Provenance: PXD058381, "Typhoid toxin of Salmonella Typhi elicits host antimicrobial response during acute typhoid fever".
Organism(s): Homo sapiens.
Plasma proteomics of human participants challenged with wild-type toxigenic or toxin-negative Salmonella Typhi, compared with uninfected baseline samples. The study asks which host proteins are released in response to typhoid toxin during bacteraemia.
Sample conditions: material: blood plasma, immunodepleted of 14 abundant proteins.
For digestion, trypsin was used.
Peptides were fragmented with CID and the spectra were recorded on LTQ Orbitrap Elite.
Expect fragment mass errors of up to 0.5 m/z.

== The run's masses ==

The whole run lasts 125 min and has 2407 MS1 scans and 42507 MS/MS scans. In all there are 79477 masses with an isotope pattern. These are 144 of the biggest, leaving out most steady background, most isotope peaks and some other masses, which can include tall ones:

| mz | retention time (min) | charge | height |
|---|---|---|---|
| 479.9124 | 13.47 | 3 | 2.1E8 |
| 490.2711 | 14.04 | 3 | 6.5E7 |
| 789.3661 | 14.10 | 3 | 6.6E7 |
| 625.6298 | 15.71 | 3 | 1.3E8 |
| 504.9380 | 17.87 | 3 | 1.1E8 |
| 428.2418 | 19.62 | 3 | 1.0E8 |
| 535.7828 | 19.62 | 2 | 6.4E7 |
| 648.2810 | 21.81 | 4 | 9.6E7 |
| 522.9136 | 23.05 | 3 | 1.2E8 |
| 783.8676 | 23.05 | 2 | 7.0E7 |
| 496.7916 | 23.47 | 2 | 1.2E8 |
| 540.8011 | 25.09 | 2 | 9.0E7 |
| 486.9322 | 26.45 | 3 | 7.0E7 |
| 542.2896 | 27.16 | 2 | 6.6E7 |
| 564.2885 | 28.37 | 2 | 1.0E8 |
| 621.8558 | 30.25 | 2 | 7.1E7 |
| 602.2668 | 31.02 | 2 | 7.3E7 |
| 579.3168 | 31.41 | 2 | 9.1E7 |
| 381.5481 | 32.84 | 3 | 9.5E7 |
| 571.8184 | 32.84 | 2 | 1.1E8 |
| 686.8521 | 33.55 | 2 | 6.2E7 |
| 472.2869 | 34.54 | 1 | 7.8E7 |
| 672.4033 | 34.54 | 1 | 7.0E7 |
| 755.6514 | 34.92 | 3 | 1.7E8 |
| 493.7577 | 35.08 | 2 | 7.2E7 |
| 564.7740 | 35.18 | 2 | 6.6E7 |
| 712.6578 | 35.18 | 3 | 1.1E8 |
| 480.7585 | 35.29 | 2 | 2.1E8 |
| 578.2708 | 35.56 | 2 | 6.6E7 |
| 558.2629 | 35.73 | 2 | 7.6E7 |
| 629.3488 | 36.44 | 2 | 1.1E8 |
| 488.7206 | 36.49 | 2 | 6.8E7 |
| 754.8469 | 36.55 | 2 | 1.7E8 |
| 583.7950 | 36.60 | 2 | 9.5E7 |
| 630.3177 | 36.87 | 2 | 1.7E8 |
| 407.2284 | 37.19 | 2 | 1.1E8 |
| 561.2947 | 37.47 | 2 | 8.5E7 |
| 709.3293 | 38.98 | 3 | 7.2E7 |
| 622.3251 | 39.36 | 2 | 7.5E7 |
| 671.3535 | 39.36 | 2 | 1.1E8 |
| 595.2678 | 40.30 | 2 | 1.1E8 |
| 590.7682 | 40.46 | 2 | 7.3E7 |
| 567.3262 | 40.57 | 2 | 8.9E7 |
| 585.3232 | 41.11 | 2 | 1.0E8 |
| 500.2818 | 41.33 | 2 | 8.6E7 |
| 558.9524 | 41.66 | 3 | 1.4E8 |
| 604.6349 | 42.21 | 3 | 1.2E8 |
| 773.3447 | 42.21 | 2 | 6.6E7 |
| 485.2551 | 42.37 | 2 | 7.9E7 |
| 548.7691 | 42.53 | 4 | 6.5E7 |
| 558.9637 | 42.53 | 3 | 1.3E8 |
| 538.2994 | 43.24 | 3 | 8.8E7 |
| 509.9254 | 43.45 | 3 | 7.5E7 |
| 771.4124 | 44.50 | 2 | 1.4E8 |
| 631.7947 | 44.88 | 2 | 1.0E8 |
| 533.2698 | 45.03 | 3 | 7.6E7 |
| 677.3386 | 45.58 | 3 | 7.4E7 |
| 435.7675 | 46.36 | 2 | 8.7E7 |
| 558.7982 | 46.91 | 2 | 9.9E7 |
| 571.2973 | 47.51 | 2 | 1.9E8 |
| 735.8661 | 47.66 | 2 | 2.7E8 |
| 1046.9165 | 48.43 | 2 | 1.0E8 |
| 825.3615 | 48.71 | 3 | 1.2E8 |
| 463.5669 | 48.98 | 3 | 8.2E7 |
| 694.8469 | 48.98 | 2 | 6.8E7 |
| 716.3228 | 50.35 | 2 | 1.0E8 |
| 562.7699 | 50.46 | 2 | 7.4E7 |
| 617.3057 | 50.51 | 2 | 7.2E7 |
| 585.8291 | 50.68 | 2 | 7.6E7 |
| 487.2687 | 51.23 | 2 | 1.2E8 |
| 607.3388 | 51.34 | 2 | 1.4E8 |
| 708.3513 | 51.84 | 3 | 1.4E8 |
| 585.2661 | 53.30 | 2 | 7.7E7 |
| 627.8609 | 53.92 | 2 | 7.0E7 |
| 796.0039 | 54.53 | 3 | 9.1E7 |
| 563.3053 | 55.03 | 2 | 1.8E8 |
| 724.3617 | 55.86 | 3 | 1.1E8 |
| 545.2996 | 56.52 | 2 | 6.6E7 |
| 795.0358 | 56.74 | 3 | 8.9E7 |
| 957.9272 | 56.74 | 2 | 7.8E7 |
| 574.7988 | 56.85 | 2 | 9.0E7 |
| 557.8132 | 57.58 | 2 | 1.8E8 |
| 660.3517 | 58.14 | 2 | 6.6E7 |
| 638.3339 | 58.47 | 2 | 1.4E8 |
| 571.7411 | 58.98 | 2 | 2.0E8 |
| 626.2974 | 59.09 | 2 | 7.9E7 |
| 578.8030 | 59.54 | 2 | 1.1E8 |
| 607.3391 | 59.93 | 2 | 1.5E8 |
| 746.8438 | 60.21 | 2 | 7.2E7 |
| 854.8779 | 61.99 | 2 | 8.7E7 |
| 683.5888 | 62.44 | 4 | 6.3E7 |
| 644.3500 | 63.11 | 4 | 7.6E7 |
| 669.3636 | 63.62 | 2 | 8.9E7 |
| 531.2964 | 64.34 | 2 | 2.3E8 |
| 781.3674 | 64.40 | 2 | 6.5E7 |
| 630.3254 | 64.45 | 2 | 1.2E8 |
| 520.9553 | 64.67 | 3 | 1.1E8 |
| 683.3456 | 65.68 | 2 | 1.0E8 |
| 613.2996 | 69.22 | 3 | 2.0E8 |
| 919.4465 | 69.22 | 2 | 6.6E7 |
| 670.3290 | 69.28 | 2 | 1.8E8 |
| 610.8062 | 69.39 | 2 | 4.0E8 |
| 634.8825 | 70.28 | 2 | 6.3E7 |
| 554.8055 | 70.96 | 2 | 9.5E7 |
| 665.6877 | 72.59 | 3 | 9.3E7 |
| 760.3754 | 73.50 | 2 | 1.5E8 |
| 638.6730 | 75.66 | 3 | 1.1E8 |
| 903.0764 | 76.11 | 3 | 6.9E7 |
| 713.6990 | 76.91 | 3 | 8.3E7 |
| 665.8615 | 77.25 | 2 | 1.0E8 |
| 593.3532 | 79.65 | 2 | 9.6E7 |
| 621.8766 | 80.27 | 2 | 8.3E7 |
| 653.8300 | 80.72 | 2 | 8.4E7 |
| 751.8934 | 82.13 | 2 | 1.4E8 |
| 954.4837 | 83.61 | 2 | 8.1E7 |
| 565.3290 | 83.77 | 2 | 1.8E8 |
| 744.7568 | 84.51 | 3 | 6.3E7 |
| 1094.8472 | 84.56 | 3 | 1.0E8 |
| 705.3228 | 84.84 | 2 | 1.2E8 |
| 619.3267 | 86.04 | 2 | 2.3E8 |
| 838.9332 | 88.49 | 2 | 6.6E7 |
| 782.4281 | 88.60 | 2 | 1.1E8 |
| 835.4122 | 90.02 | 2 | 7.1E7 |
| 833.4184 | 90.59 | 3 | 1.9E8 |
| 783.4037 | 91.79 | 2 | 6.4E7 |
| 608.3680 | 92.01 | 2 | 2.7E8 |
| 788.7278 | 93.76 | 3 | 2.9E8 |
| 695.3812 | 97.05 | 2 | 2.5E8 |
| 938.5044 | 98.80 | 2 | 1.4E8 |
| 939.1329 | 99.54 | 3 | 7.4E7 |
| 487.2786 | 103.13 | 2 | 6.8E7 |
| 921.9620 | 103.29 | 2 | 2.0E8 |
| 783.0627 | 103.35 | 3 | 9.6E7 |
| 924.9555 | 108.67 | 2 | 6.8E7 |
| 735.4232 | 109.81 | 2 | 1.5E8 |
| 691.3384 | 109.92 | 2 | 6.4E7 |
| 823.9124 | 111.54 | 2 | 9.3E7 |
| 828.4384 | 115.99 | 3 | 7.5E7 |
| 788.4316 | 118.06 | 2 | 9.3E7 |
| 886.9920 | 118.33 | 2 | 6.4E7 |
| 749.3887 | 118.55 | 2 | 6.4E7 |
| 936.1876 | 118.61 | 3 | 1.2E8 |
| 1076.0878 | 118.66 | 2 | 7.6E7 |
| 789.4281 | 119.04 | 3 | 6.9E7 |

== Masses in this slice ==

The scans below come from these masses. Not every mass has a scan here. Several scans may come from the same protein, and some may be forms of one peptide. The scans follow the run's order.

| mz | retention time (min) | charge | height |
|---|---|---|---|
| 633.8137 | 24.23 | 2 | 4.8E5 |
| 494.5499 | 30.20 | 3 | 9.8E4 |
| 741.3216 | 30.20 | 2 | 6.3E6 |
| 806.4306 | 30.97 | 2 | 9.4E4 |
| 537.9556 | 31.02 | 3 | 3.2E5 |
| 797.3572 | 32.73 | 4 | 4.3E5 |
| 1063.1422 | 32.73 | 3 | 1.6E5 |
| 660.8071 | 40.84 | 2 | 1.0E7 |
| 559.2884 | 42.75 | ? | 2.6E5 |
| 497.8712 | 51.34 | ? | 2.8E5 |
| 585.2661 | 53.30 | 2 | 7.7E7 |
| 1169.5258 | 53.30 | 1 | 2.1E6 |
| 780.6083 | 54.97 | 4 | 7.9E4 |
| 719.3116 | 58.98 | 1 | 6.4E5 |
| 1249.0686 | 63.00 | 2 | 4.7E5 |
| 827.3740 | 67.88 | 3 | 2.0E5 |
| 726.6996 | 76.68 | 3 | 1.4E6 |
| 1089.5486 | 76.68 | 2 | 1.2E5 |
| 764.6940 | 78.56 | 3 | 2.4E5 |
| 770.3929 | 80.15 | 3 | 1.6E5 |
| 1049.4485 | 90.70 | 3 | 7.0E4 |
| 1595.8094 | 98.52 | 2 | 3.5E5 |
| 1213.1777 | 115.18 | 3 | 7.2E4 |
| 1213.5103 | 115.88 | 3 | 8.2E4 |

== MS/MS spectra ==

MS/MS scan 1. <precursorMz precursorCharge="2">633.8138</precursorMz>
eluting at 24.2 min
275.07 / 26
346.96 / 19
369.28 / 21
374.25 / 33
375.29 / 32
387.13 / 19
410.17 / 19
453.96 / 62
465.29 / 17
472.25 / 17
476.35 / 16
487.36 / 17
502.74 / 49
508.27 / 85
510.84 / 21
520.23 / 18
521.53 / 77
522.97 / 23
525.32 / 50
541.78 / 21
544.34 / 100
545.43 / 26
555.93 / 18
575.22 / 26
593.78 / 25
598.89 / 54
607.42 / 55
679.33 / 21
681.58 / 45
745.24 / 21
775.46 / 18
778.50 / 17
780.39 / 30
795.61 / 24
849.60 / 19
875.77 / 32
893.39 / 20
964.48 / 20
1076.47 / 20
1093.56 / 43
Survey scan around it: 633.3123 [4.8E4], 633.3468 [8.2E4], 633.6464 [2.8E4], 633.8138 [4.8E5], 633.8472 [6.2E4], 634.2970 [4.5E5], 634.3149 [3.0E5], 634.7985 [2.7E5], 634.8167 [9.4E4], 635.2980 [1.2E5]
Matches:
1. [+27.9949]-LSNENHGIAQR | 85%
From: Inter-alpha-trypsin inhibitor heavy chain H2 (ITIH2, P19823)
Fragment matches:
  374.25 y3
  487.36 y4
  544.34 y5
  681.58 y6
  795.61 y7
  472.25 b4
  780.39 b7
  893.39 b8
  964.48 b9
  778.50 y7-NH3
  510.84 y9-H2O^2
  545.43 y5 isotope

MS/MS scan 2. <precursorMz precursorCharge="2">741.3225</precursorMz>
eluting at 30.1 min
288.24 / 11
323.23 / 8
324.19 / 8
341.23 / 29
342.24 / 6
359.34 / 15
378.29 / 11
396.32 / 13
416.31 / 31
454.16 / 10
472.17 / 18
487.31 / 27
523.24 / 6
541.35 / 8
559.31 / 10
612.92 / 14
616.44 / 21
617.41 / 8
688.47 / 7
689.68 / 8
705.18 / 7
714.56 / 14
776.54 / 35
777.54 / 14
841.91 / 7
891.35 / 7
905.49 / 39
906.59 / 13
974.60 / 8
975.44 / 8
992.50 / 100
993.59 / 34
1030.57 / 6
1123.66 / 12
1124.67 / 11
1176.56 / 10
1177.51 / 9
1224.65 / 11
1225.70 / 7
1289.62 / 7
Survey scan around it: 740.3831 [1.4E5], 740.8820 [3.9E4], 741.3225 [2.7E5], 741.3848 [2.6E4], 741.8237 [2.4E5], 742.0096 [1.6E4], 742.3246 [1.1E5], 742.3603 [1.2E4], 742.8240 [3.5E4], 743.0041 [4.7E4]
Matches:
1. EQTMSEC[+57.0215]EAGALR | 99%
From: Complement component C7 (C7, P10643)
Fragment matches:
  288.24 y2
  416.31 y4
  487.31 y5
  616.44 y6
  776.54 y7
  905.49 y8
  992.50 y9
  1123.66 y10
  1224.65 y11
  612.92 y11^2
  974.60 y9-H2O
  975.44 y9-NH3
  472.17 b4-H2O
  559.31 b5-H2O
  688.47 b6-H2O
  1176.56 b11-H2O
  1289.62 b12-H2O
  341.23 b3-H2O or y3-H2O
  359.34 y3 or b3
  617.41 y6 isotope
  777.54 y7 isotope
  906.59 y8 isotope
  993.59 y9 isotope
  1124.67 y10 isotope
  1225.70 y11 isotope

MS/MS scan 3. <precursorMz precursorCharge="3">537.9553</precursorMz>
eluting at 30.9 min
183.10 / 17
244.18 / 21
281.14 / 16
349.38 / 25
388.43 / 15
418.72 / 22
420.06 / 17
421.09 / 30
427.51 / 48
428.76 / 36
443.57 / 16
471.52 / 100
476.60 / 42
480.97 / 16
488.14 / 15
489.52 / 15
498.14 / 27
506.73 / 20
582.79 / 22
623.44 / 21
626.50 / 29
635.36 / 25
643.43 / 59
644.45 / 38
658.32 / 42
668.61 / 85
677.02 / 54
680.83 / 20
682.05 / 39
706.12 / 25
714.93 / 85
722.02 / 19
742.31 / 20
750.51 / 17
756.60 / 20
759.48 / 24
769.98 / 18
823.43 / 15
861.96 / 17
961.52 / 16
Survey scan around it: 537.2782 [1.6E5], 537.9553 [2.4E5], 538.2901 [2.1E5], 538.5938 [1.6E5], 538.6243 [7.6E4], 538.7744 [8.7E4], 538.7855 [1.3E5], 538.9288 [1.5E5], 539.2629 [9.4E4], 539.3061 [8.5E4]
Matches:
1. C[+57.0215]VQKENPLTQAVPK | 99%
From: Complement component C7 (C7, P10643)
Fragment matches:
  244.18 y2
  643.43 y6
  756.60 y7
  427.51 y8^2
  677.02 y12^2
  388.43 b3
  759.48 b6
  428.76 b7^2
  635.36 b11^2
  742.31 b6-NH3
  420.06 b7-H2O^2
  626.50 b11-H2O^2 or y6-NH3

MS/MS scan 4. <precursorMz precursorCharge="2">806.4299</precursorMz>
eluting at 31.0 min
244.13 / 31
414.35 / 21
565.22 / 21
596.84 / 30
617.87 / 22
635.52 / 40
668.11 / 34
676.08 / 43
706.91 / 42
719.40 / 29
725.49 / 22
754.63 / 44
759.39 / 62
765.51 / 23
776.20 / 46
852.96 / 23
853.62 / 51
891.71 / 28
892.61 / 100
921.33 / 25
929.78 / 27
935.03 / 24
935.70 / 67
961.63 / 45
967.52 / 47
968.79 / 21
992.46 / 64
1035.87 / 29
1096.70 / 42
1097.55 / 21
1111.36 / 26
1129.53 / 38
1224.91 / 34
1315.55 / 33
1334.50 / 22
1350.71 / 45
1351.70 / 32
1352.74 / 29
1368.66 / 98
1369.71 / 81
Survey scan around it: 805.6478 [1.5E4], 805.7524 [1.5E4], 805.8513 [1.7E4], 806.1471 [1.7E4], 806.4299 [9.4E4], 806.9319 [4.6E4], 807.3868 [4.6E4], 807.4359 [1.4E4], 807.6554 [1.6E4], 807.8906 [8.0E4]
The same neutral mass as scan 3, at another charge and at about the same time. Shared peaks include that scan's b6, b11^2 and y2.
Matches:
1. C[+57.0215]VQKENPLTQAVPK | 99%
From: Complement component C7 (C7, P10643)
Fragment matches:
  244.13 y2
  414.35 y4
  853.62 y8
  967.52 y9
  1096.70 y10
  1224.91 y11
  759.39 b6
  635.52 b11^2
  1368.66 b12
  1350.71 b12-H2O
  1097.55 y10 isotope
  1351.70 b12-H2O isotope
  1369.71 b12 isotope

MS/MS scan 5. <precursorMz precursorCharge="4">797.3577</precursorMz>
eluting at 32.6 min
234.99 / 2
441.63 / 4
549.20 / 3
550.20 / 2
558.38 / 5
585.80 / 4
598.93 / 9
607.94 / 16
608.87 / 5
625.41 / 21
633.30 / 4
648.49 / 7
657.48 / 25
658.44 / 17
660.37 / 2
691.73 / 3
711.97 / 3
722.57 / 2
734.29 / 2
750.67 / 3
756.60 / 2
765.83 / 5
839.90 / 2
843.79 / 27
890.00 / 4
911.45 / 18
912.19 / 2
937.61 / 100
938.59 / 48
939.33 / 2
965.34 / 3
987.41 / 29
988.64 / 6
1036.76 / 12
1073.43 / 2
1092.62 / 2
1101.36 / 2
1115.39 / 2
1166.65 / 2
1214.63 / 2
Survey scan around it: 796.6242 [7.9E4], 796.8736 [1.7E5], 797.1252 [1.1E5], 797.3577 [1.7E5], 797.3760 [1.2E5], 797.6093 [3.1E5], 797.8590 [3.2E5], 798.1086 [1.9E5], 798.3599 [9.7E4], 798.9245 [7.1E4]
Matches:
1. HPYTGPSC[+57.0215]SQVVPVC[+57.0215]RPNPC[+57.0215]QNGATC[+57.0215]SR | 90%
From: Factor VII-activating protease (HABP2, Q14520)
Fragment matches:
  937.61 y16^2
  1036.76 y18^2
  734.29 y19^3
  987.41 b9
  1115.39 b10
  558.38 b10^2
  1214.63 b11
  607.94 b11^2
  657.48 b12^2
  633.30 y6-H2O
  598.93 b11-H2O^2
  625.41 y16^3 or a6

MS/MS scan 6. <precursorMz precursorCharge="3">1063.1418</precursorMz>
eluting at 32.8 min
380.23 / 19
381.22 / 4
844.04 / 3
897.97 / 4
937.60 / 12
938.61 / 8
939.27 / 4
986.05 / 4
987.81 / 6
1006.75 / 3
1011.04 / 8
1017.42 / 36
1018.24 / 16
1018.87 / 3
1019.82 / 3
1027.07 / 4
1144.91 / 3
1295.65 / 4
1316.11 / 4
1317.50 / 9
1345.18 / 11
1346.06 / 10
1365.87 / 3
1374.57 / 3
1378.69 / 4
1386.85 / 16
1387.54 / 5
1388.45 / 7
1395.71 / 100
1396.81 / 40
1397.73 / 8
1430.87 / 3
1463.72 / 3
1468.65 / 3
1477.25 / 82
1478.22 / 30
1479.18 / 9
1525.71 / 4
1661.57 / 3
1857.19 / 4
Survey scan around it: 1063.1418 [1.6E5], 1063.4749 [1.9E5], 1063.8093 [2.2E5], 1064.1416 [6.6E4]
Matches:
1. HPYTGPSC[+57.0215]SQVVPVC[+57.0215]RPNPC[+57.0215]QN[+0.9840]GATC[+57.0215]SR | 75%
2. HPYTGPSC[+57.0215]SQVVPVC[+57.0215]RPNPC[+57.0215]Q[+0.9840]NGATC[+57.0215]SR | 5%
The site of the modification is ambiguous.
From: Factor VII-activating protease (HABP2, Q14520), if the peptide is right
Fragment matches for the first candidate:
  937.60 y16^2
  987.81 y17^2
  1144.91 y20^2
  1345.18 y24^2
  1395.71 y25^2
  1477.25 y26^2
  1525.71 y27^2
  1017.42 y27^3
  1018.87 b18^2
  1463.72 b26^2
  1661.57 y14-NH3
  1386.85 y25-H2O^2
  380.23 b3-H2O
  1295.65 b12-H2O
  1374.57 b25-H2O^2
  381.22 b3-H2O isotope

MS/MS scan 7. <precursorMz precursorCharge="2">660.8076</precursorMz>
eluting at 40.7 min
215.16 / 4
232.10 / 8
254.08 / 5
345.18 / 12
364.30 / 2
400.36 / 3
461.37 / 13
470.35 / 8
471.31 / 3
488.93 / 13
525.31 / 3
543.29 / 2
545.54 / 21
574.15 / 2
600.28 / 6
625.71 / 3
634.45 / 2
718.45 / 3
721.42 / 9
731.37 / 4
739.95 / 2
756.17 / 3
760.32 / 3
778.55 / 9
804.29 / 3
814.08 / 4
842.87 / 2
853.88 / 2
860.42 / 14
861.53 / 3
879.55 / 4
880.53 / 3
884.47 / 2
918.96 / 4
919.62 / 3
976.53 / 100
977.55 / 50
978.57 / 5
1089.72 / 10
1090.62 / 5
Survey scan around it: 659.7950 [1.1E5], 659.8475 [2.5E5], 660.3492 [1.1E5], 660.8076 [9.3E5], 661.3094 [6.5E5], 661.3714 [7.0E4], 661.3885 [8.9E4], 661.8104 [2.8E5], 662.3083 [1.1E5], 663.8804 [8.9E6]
Matches:
1. AC[+57.0215]IPTGPYPC[+57.0215]GK | 99%
From: Coagulation factor X (F10, P00742)
Fragment matches:
  364.30 y3
  461.37 y4
  721.42 y6
  778.55 y7
  879.55 y8
  976.53 y9
  488.93 y9^2
  1089.72 y10
  545.54 y10^2
  232.10 b2
  345.18 b3
  543.29 b5
  600.28 b6
  860.42 b8
  525.31 b5-H2O
  977.55 y9 isotope
  1090.62 y10 isotope

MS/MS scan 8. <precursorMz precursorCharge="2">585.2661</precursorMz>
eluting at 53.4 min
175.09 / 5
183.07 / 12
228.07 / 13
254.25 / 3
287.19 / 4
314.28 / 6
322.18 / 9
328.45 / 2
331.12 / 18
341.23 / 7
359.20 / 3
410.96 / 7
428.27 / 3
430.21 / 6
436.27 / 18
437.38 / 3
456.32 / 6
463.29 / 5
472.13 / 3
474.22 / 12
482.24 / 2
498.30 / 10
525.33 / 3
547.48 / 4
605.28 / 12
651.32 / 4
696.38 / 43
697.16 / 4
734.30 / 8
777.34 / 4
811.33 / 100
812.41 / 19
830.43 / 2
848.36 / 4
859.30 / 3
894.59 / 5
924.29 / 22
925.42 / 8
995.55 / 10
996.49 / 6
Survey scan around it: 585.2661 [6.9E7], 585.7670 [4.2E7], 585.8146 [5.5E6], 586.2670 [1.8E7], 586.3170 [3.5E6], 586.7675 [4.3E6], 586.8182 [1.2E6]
Matches:
1. SSALDMENFR | 99%
From: Inter-alpha-trypsin inhibitor heavy chain H2 (ITIH2, P19823)
Fragment matches:
  322.18 y2
  436.27 y3
  696.38 y5
  811.33 y6
  924.29 y7
  995.55 y8
  498.30 y8^2
  359.20 b4
  474.22 b5
  605.28 b6
  734.30 b7
  848.36 b8
  228.07 b3-H2O
  341.23 b4-H2O
  456.32 b5-H2O
  830.43 b8-H2O
  331.12 a4
  437.38 y3 isotope
  812.41 y6 isotope
  925.42 y7 isotope
  996.49 y8 isotope

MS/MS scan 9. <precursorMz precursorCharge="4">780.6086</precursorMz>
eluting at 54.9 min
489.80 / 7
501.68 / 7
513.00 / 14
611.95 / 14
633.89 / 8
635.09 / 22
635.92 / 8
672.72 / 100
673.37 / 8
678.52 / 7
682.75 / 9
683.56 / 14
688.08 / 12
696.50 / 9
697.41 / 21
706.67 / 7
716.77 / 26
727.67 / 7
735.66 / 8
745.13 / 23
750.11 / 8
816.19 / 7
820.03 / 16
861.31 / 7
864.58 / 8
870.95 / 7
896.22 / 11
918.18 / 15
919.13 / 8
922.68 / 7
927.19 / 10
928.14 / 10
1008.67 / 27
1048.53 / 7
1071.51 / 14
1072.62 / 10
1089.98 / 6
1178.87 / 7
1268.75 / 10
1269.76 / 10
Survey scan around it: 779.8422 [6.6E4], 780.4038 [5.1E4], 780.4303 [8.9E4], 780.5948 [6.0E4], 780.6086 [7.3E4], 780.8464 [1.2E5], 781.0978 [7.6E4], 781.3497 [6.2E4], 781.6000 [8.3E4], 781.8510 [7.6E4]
Matches: unknown

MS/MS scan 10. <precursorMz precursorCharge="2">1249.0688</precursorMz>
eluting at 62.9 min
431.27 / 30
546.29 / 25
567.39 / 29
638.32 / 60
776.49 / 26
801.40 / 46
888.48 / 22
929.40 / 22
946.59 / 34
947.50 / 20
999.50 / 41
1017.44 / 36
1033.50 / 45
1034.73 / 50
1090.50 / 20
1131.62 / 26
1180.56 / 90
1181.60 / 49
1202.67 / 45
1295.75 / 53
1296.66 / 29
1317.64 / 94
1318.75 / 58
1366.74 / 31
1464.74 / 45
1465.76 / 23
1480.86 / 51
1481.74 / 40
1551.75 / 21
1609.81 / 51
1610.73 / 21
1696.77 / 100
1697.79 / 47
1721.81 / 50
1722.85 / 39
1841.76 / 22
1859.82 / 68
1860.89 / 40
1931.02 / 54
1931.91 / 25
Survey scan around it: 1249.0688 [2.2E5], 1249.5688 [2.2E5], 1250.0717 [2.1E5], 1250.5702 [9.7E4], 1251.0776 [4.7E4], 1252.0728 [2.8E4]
Matches:
1. MGIQHAYSENADFSGLTEDNGLK | 99%
From: Thyroxine-binding globulin (SERPINA7, P05543)
Fragment matches:
  431.27 y4
  546.29 y5
  776.49 y7
  946.59 y9
  1033.50 y10
  1180.56 y11
  1295.75 y12
  1366.74 y13
  1480.86 y14
  1609.81 y15
  1696.77 y16
  1859.82 y17
  1931.02 y18
  1034.73 y19^2
  567.39 b5
  638.32 b6
  801.40 b7
  888.48 b8
  1017.44 b9
  1131.62 b10
  1202.67 b11
  1317.64 b12
  1464.74 b13
  1551.75 b14
  1721.81 b16
  929.40 y9-NH3
  1841.76 y17-H2O
  999.50 b9-H2O
  947.50 y9 isotope
  1181.60 y11 isotope
  1296.66 y12 isotope
  1318.75 b12 isotope
  1465.76 b13 isotope
  1481.74 y14 isotope
  1610.73 y15 isotope
  1697.79 y16 isotope
  1722.85 b16 isotope
  1860.89 y17 isotope
  1931.91 y18 isotope

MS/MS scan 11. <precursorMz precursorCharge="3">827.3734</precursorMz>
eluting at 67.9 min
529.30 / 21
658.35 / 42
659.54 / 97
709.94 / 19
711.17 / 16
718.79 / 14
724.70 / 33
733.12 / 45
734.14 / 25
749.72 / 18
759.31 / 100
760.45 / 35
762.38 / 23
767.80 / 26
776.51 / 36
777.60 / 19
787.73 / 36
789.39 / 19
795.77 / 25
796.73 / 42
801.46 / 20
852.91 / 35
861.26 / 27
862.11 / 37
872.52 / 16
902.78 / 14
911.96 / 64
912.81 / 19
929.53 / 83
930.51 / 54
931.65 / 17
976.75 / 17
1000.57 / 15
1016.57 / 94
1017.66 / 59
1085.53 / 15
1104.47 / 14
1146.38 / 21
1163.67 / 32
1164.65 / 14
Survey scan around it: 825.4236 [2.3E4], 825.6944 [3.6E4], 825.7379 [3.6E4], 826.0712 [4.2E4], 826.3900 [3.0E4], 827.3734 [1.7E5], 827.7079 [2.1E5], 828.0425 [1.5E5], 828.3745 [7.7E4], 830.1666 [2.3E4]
Against scan 10, the neutral mass is about 17.02 Da lighter. The peaks in common include scan 10's b7. Shifted by that mass: scan 10's y5 to 529.30, y7 to 759.31, y9 to 929.53, y10 to 1016.57, y11 to 1163.67.
Matches:
1. MGIQHAYSENADFSGLTEDN[-17.0265]GLK | 70%
From: Thyroxine-binding globulin (SERPINA7, P05543), if the peptide is right
Fragment matches:
  529.30 y5
  658.35 y6
  759.31 y7
  872.52 y8
  929.53 y9
  1016.57 y10
  1163.67 y11
  801.46 b7
  659.54 b12^2
  733.12 b13^2
  776.51 b14^2
  911.96 b17^2
  976.75 b18^2
  1000.57 b9-NH3
  760.45 y7 isotope
  930.51 y9 isotope
  1017.66 y10 isotope
  1164.65 y11 isotope

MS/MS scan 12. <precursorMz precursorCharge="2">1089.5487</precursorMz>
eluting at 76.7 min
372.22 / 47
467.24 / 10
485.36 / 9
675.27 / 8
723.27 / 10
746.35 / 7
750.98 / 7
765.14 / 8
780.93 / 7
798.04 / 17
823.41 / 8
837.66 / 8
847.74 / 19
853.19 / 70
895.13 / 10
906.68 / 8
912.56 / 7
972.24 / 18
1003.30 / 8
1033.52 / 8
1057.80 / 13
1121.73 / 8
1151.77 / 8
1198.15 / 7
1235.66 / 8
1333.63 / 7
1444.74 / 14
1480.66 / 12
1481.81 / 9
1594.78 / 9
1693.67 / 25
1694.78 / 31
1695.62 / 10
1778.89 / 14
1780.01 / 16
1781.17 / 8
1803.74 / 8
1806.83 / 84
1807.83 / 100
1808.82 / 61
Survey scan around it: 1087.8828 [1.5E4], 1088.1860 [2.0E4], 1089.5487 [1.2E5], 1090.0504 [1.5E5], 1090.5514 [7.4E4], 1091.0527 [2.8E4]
Matches:
1. SSALDMENFRTEVNVLPGAK | 90%
From: Inter-alpha-trypsin inhibitor heavy chain H2 (ITIH2, P19823)
Fragment matches:
  372.22 y4
  485.36 y5
  1444.74 y13
  723.27 y13^2
  853.19 y15^2
  1480.66 b13
  1594.78 b14
  798.04 b14^2
  1693.67 b15
  1806.83 b16
  467.24 y5-H2O
  1235.66 b11-NH3
  1778.89 a16
  1481.81 b13 isotope
  1694.78 b15 isotope
  1807.83 b16 isotope

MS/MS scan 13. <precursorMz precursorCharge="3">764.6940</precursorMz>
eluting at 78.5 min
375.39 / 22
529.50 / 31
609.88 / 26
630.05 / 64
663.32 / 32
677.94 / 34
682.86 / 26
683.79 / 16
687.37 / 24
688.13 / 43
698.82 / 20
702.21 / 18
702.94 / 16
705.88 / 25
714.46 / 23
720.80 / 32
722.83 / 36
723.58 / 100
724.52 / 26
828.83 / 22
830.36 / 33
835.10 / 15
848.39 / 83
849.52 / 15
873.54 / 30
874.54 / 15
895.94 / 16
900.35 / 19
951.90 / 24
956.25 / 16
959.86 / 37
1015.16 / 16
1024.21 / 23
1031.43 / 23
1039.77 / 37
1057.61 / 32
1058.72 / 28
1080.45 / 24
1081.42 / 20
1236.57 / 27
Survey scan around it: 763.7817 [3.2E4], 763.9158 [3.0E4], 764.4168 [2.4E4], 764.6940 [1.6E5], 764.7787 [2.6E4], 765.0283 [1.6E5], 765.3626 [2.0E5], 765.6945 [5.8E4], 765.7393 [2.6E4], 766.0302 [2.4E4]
Matches:
1. TIC[+57.0215]ESSGIWSNPSPIC[+57.0215]QKLD | 90%
From: L-selectin (SELL, P14151)
Fragment matches:
  663.32 y5
  873.54 y7
  1057.61 y9
  529.50 y9^2
  630.05 y11^2
  722.83 y12^2
  1039.77 y18^2
  848.39 b8
  1080.45 b19^2
  830.36 b8-H2O
  375.39 y3 or b3
  959.86 y17^2 or b17^2
  849.52 b8 isotope
  874.54 y7 isotope

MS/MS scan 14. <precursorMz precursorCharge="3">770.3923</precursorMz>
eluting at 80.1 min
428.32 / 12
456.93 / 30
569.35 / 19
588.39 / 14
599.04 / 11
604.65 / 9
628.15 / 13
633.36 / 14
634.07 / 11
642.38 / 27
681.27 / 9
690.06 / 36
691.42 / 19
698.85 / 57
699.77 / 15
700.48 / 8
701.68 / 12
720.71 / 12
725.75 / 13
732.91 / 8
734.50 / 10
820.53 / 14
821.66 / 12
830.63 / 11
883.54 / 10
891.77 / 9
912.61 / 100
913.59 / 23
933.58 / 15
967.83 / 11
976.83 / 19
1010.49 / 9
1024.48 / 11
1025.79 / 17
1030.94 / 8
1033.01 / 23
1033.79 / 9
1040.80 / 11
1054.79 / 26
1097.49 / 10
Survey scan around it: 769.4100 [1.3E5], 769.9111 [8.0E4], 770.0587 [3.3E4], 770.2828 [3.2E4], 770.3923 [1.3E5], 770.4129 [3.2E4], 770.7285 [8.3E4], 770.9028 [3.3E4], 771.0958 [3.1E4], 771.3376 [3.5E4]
Matches: no peptide assigned

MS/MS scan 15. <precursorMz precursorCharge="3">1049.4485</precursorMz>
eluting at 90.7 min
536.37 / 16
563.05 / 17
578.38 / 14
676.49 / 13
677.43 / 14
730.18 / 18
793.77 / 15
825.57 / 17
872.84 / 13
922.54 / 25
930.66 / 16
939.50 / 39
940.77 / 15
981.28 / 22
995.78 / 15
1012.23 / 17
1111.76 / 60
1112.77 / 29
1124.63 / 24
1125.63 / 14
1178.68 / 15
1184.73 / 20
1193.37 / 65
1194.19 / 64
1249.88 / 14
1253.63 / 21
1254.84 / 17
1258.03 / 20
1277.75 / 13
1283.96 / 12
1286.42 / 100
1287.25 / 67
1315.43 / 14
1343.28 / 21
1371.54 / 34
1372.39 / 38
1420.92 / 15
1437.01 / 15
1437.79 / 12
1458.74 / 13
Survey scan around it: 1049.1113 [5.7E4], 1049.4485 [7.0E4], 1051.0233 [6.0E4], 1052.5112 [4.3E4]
Matches:
1. C[+57.0215]KDGLGEYTC[+57.0215]TC[+57.0215]LEGFEGKN[+0.9840]C[+57.0215]ELFTR via the M+1 peak | 90%
From: Coagulation factor X (F10, P00742)
Fragment matches:
  536.37 y4
  825.57 y6
  940.77 y7
  1458.74 y12
  1111.76 y18^2
  1193.37 y19^2
  1258.03 y20^2
  1286.42 y21^2
  1343.28 y22^2
  1371.54 y23^2
  1184.73 b10
  872.84 b15^2
  1277.75 y21-H2O^2

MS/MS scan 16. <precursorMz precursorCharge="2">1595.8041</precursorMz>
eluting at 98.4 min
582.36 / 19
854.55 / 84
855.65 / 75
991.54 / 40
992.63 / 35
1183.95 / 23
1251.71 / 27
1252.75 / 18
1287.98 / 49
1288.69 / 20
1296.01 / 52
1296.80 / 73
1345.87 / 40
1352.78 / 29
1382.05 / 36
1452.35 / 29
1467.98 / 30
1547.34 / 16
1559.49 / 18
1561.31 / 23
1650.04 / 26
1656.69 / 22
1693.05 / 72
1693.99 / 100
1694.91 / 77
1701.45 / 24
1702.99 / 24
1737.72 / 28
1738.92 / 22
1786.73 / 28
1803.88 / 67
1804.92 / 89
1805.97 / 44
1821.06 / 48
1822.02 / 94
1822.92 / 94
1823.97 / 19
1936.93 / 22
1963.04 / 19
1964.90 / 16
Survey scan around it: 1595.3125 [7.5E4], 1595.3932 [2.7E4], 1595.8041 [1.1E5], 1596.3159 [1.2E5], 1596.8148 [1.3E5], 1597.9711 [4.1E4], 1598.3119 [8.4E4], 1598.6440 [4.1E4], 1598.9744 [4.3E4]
Matches:
1. GTEAAAVPEVELSDQPEN[+0.9840]TFLHPIIQIDR | 75%
2. GTEAAAVPEVELSDQ[+0.9840]PENTFLHPIIQIDR | 5%
The site of the modification is ambiguous.
From: Thyroxine-binding globulin (SERPINA7, P05543)
Fragment matches for the first candidate:
  854.55 y7
  991.54 y8
  1251.71 y10
  1352.78 y11
  1467.98 y12
  1693.99 y14
  1822.02 y15
  1936.93 y16
  1296.01 y22^2
  1345.87 y23^2
  1452.35 y26^2
  582.36 b7-H2O
  1252.75 y10 isotope
  1694.91 y14 isotope
  1822.92 y15 isotope

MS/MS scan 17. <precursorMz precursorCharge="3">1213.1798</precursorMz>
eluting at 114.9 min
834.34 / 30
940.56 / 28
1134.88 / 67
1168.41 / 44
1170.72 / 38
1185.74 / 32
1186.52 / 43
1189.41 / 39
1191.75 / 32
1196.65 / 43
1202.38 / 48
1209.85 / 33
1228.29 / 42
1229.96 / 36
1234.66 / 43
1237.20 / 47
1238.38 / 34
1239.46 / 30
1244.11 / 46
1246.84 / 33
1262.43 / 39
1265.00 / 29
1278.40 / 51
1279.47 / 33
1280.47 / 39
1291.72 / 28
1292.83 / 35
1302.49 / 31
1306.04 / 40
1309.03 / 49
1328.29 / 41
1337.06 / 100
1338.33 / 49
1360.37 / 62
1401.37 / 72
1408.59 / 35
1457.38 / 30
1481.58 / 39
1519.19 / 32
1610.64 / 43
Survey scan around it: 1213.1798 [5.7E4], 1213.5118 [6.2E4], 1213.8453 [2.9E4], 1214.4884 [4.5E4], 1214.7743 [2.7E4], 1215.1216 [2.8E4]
Matches:
1. EASEC[+57.0215]EEEGFSIC[+57.0215]VEVN[+0.9840]GKEQTMSEC[+57.0215]EAGALR via the M+1 peak | 55%
From: Complement component C7 (C7, P10643), if the peptide is right
Fragment matches:
  1481.58 y13
  940.56 y17^2
  1134.88 y20^2
  1191.75 y21^2
  1309.03 y23^2
  1337.06 y24^2
  1610.64 y28^2
  1168.41 b10

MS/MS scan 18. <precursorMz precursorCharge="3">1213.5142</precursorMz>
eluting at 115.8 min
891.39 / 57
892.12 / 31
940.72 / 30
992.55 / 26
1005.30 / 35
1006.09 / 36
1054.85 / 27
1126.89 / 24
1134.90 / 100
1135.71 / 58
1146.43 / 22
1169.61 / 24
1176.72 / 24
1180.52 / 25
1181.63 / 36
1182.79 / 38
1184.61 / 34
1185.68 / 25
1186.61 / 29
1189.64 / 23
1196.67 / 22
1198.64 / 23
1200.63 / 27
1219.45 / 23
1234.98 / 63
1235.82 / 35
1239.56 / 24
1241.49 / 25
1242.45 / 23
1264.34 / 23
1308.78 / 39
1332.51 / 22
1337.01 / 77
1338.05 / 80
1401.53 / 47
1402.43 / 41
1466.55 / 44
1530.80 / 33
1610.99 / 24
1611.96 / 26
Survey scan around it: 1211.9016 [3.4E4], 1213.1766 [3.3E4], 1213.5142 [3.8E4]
Matches:
1. EASEC[+57.0215]EEEGFSIC[+57.0215]VEVN[+0.9840]GKEQTMSEC[+57.0215]EAGALR via the M+2 peak | 80%
2. EASEC[+57.0215]EEEGFSIC[+57.0215]VEVNGKEQ[+0.9840]TMSEC[+57.0215]EAGALR via the M+2 peak | 5%
From: Complement component C7 (C7, P10643)
Fragment matches for the first candidate:
  992.55 y9
  891.39 y16^2
  1054.85 y19^2
  1134.90 y20^2
  1234.98 y22^2
  1308.78 y23^2
  1337.01 y24^2
  1401.53 y25^2
  1466.55 y26^2
  1530.80 y27^2
  1146.43 y30^3
  1005.30 y18^2 or b18-H2O^2
  1610.99 y28^2 or b28^2

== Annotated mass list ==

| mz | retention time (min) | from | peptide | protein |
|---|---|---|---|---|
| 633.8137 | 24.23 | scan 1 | [+27.9949]-LSNENHGIAQR | ITIH2 |
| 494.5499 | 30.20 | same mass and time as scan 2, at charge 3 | EQTMSEC[+57.0215]EAGALR | C7 |
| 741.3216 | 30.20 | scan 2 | EQTMSEC[+57.0215]EAGALR | C7 |
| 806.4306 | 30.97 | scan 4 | C[+57.0215]VQKENPLTQAVPK | C7 |
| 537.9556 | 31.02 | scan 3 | C[+57.0215]VQKENPLTQAVPK | C7 |
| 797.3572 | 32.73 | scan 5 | HPYTGPSC[+57.0215]SQVVPVC[+57.0215]RPNPC[+57.0215]QNGATC[+57.0215]SR | HABP2 |
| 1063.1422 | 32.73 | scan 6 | HPYTGPSC[+57.0215]SQVVPVC[+57.0215]RPNPC[+57.0215]QN[+0.9840]GATC[+57.0215]SR (uncertain) | HABP2, if the peptide is right |
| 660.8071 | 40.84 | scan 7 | AC[+57.0215]IPTGPYPC[+57.0215]GK | F10 |
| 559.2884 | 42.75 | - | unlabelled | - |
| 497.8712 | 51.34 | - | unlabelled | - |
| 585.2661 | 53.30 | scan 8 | SSALDMENFR | ITIH2 |
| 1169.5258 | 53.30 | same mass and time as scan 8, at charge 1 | SSALDMENFR | ITIH2 |
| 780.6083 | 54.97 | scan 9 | unlabelled | - |
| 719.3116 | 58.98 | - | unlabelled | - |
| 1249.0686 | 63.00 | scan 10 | MGIQHAYSENADFSGLTEDNGLK | SERPINA7 |
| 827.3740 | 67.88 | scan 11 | MGIQHAYSENADFSGLTEDN[-17.0265]GLK (uncertain) | SERPINA7, if the peptide is right |
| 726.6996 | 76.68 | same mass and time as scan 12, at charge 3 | SSALDMENFRTEVNVLPGAK | ITIH2 |
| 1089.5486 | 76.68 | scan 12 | SSALDMENFRTEVNVLPGAK | ITIH2 |
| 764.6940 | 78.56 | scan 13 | TIC[+57.0215]ESSGIWSNPSPIC[+57.0215]QKLD | SELL |
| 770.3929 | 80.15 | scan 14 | unlabelled | - |
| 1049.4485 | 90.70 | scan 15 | C[+57.0215]KDGLGEYTC[+57.0215]TC[+57.0215]LEGFEGKN[+0.9840]C[+57.0215]ELFTR via the M+1 peak | F10 |
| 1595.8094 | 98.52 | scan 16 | GTEAAAVPEVELSDQPEN[+0.9840]TFLHPIIQIDR (site uncertain) | SERPINA7 |
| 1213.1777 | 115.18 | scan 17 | EASEC[+57.0215]EEEGFSIC[+57.0215]VEVN[+0.9840]GKEQTMSEC[+57.0215]EAGALR via the M+1 peak (uncertain) | C7, if the peptide is right |
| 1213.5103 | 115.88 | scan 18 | EASEC[+57.0215]EEEGFSIC[+57.0215]VEVN[+0.9840]GKEQTMSEC[+57.0215]EAGALR via the M+2 peak (uncertain) | C7 |

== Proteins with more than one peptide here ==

- Scans 1, 8 and 12: 3 peptides of Inter-alpha-trypsin inhibitor heavy chain H2 (ITIH2, P19823). These scans cover residues 157-176 and 465-475 of its 946 residues.
- Scans 2, 3, 4 and 18: 3 peptides of Complement component C7 (C7, P10643). These scans cover residues 688-701 and 793-824 of its 843 residues. Scan 17 may belong here too.
- Scans 7 and 15: 2 peptides of Coagulation factor X (F10, P00742). These scans cover residues 101-126 and 163-174 of its 488 residues.
- Scans 10 and 16: 2 peptides of Thyroxine-binding globulin (SERPINA7, P05543). These scans cover residues 323-345 and 361-389 of its 415 residues. Scan 11 may belong here too.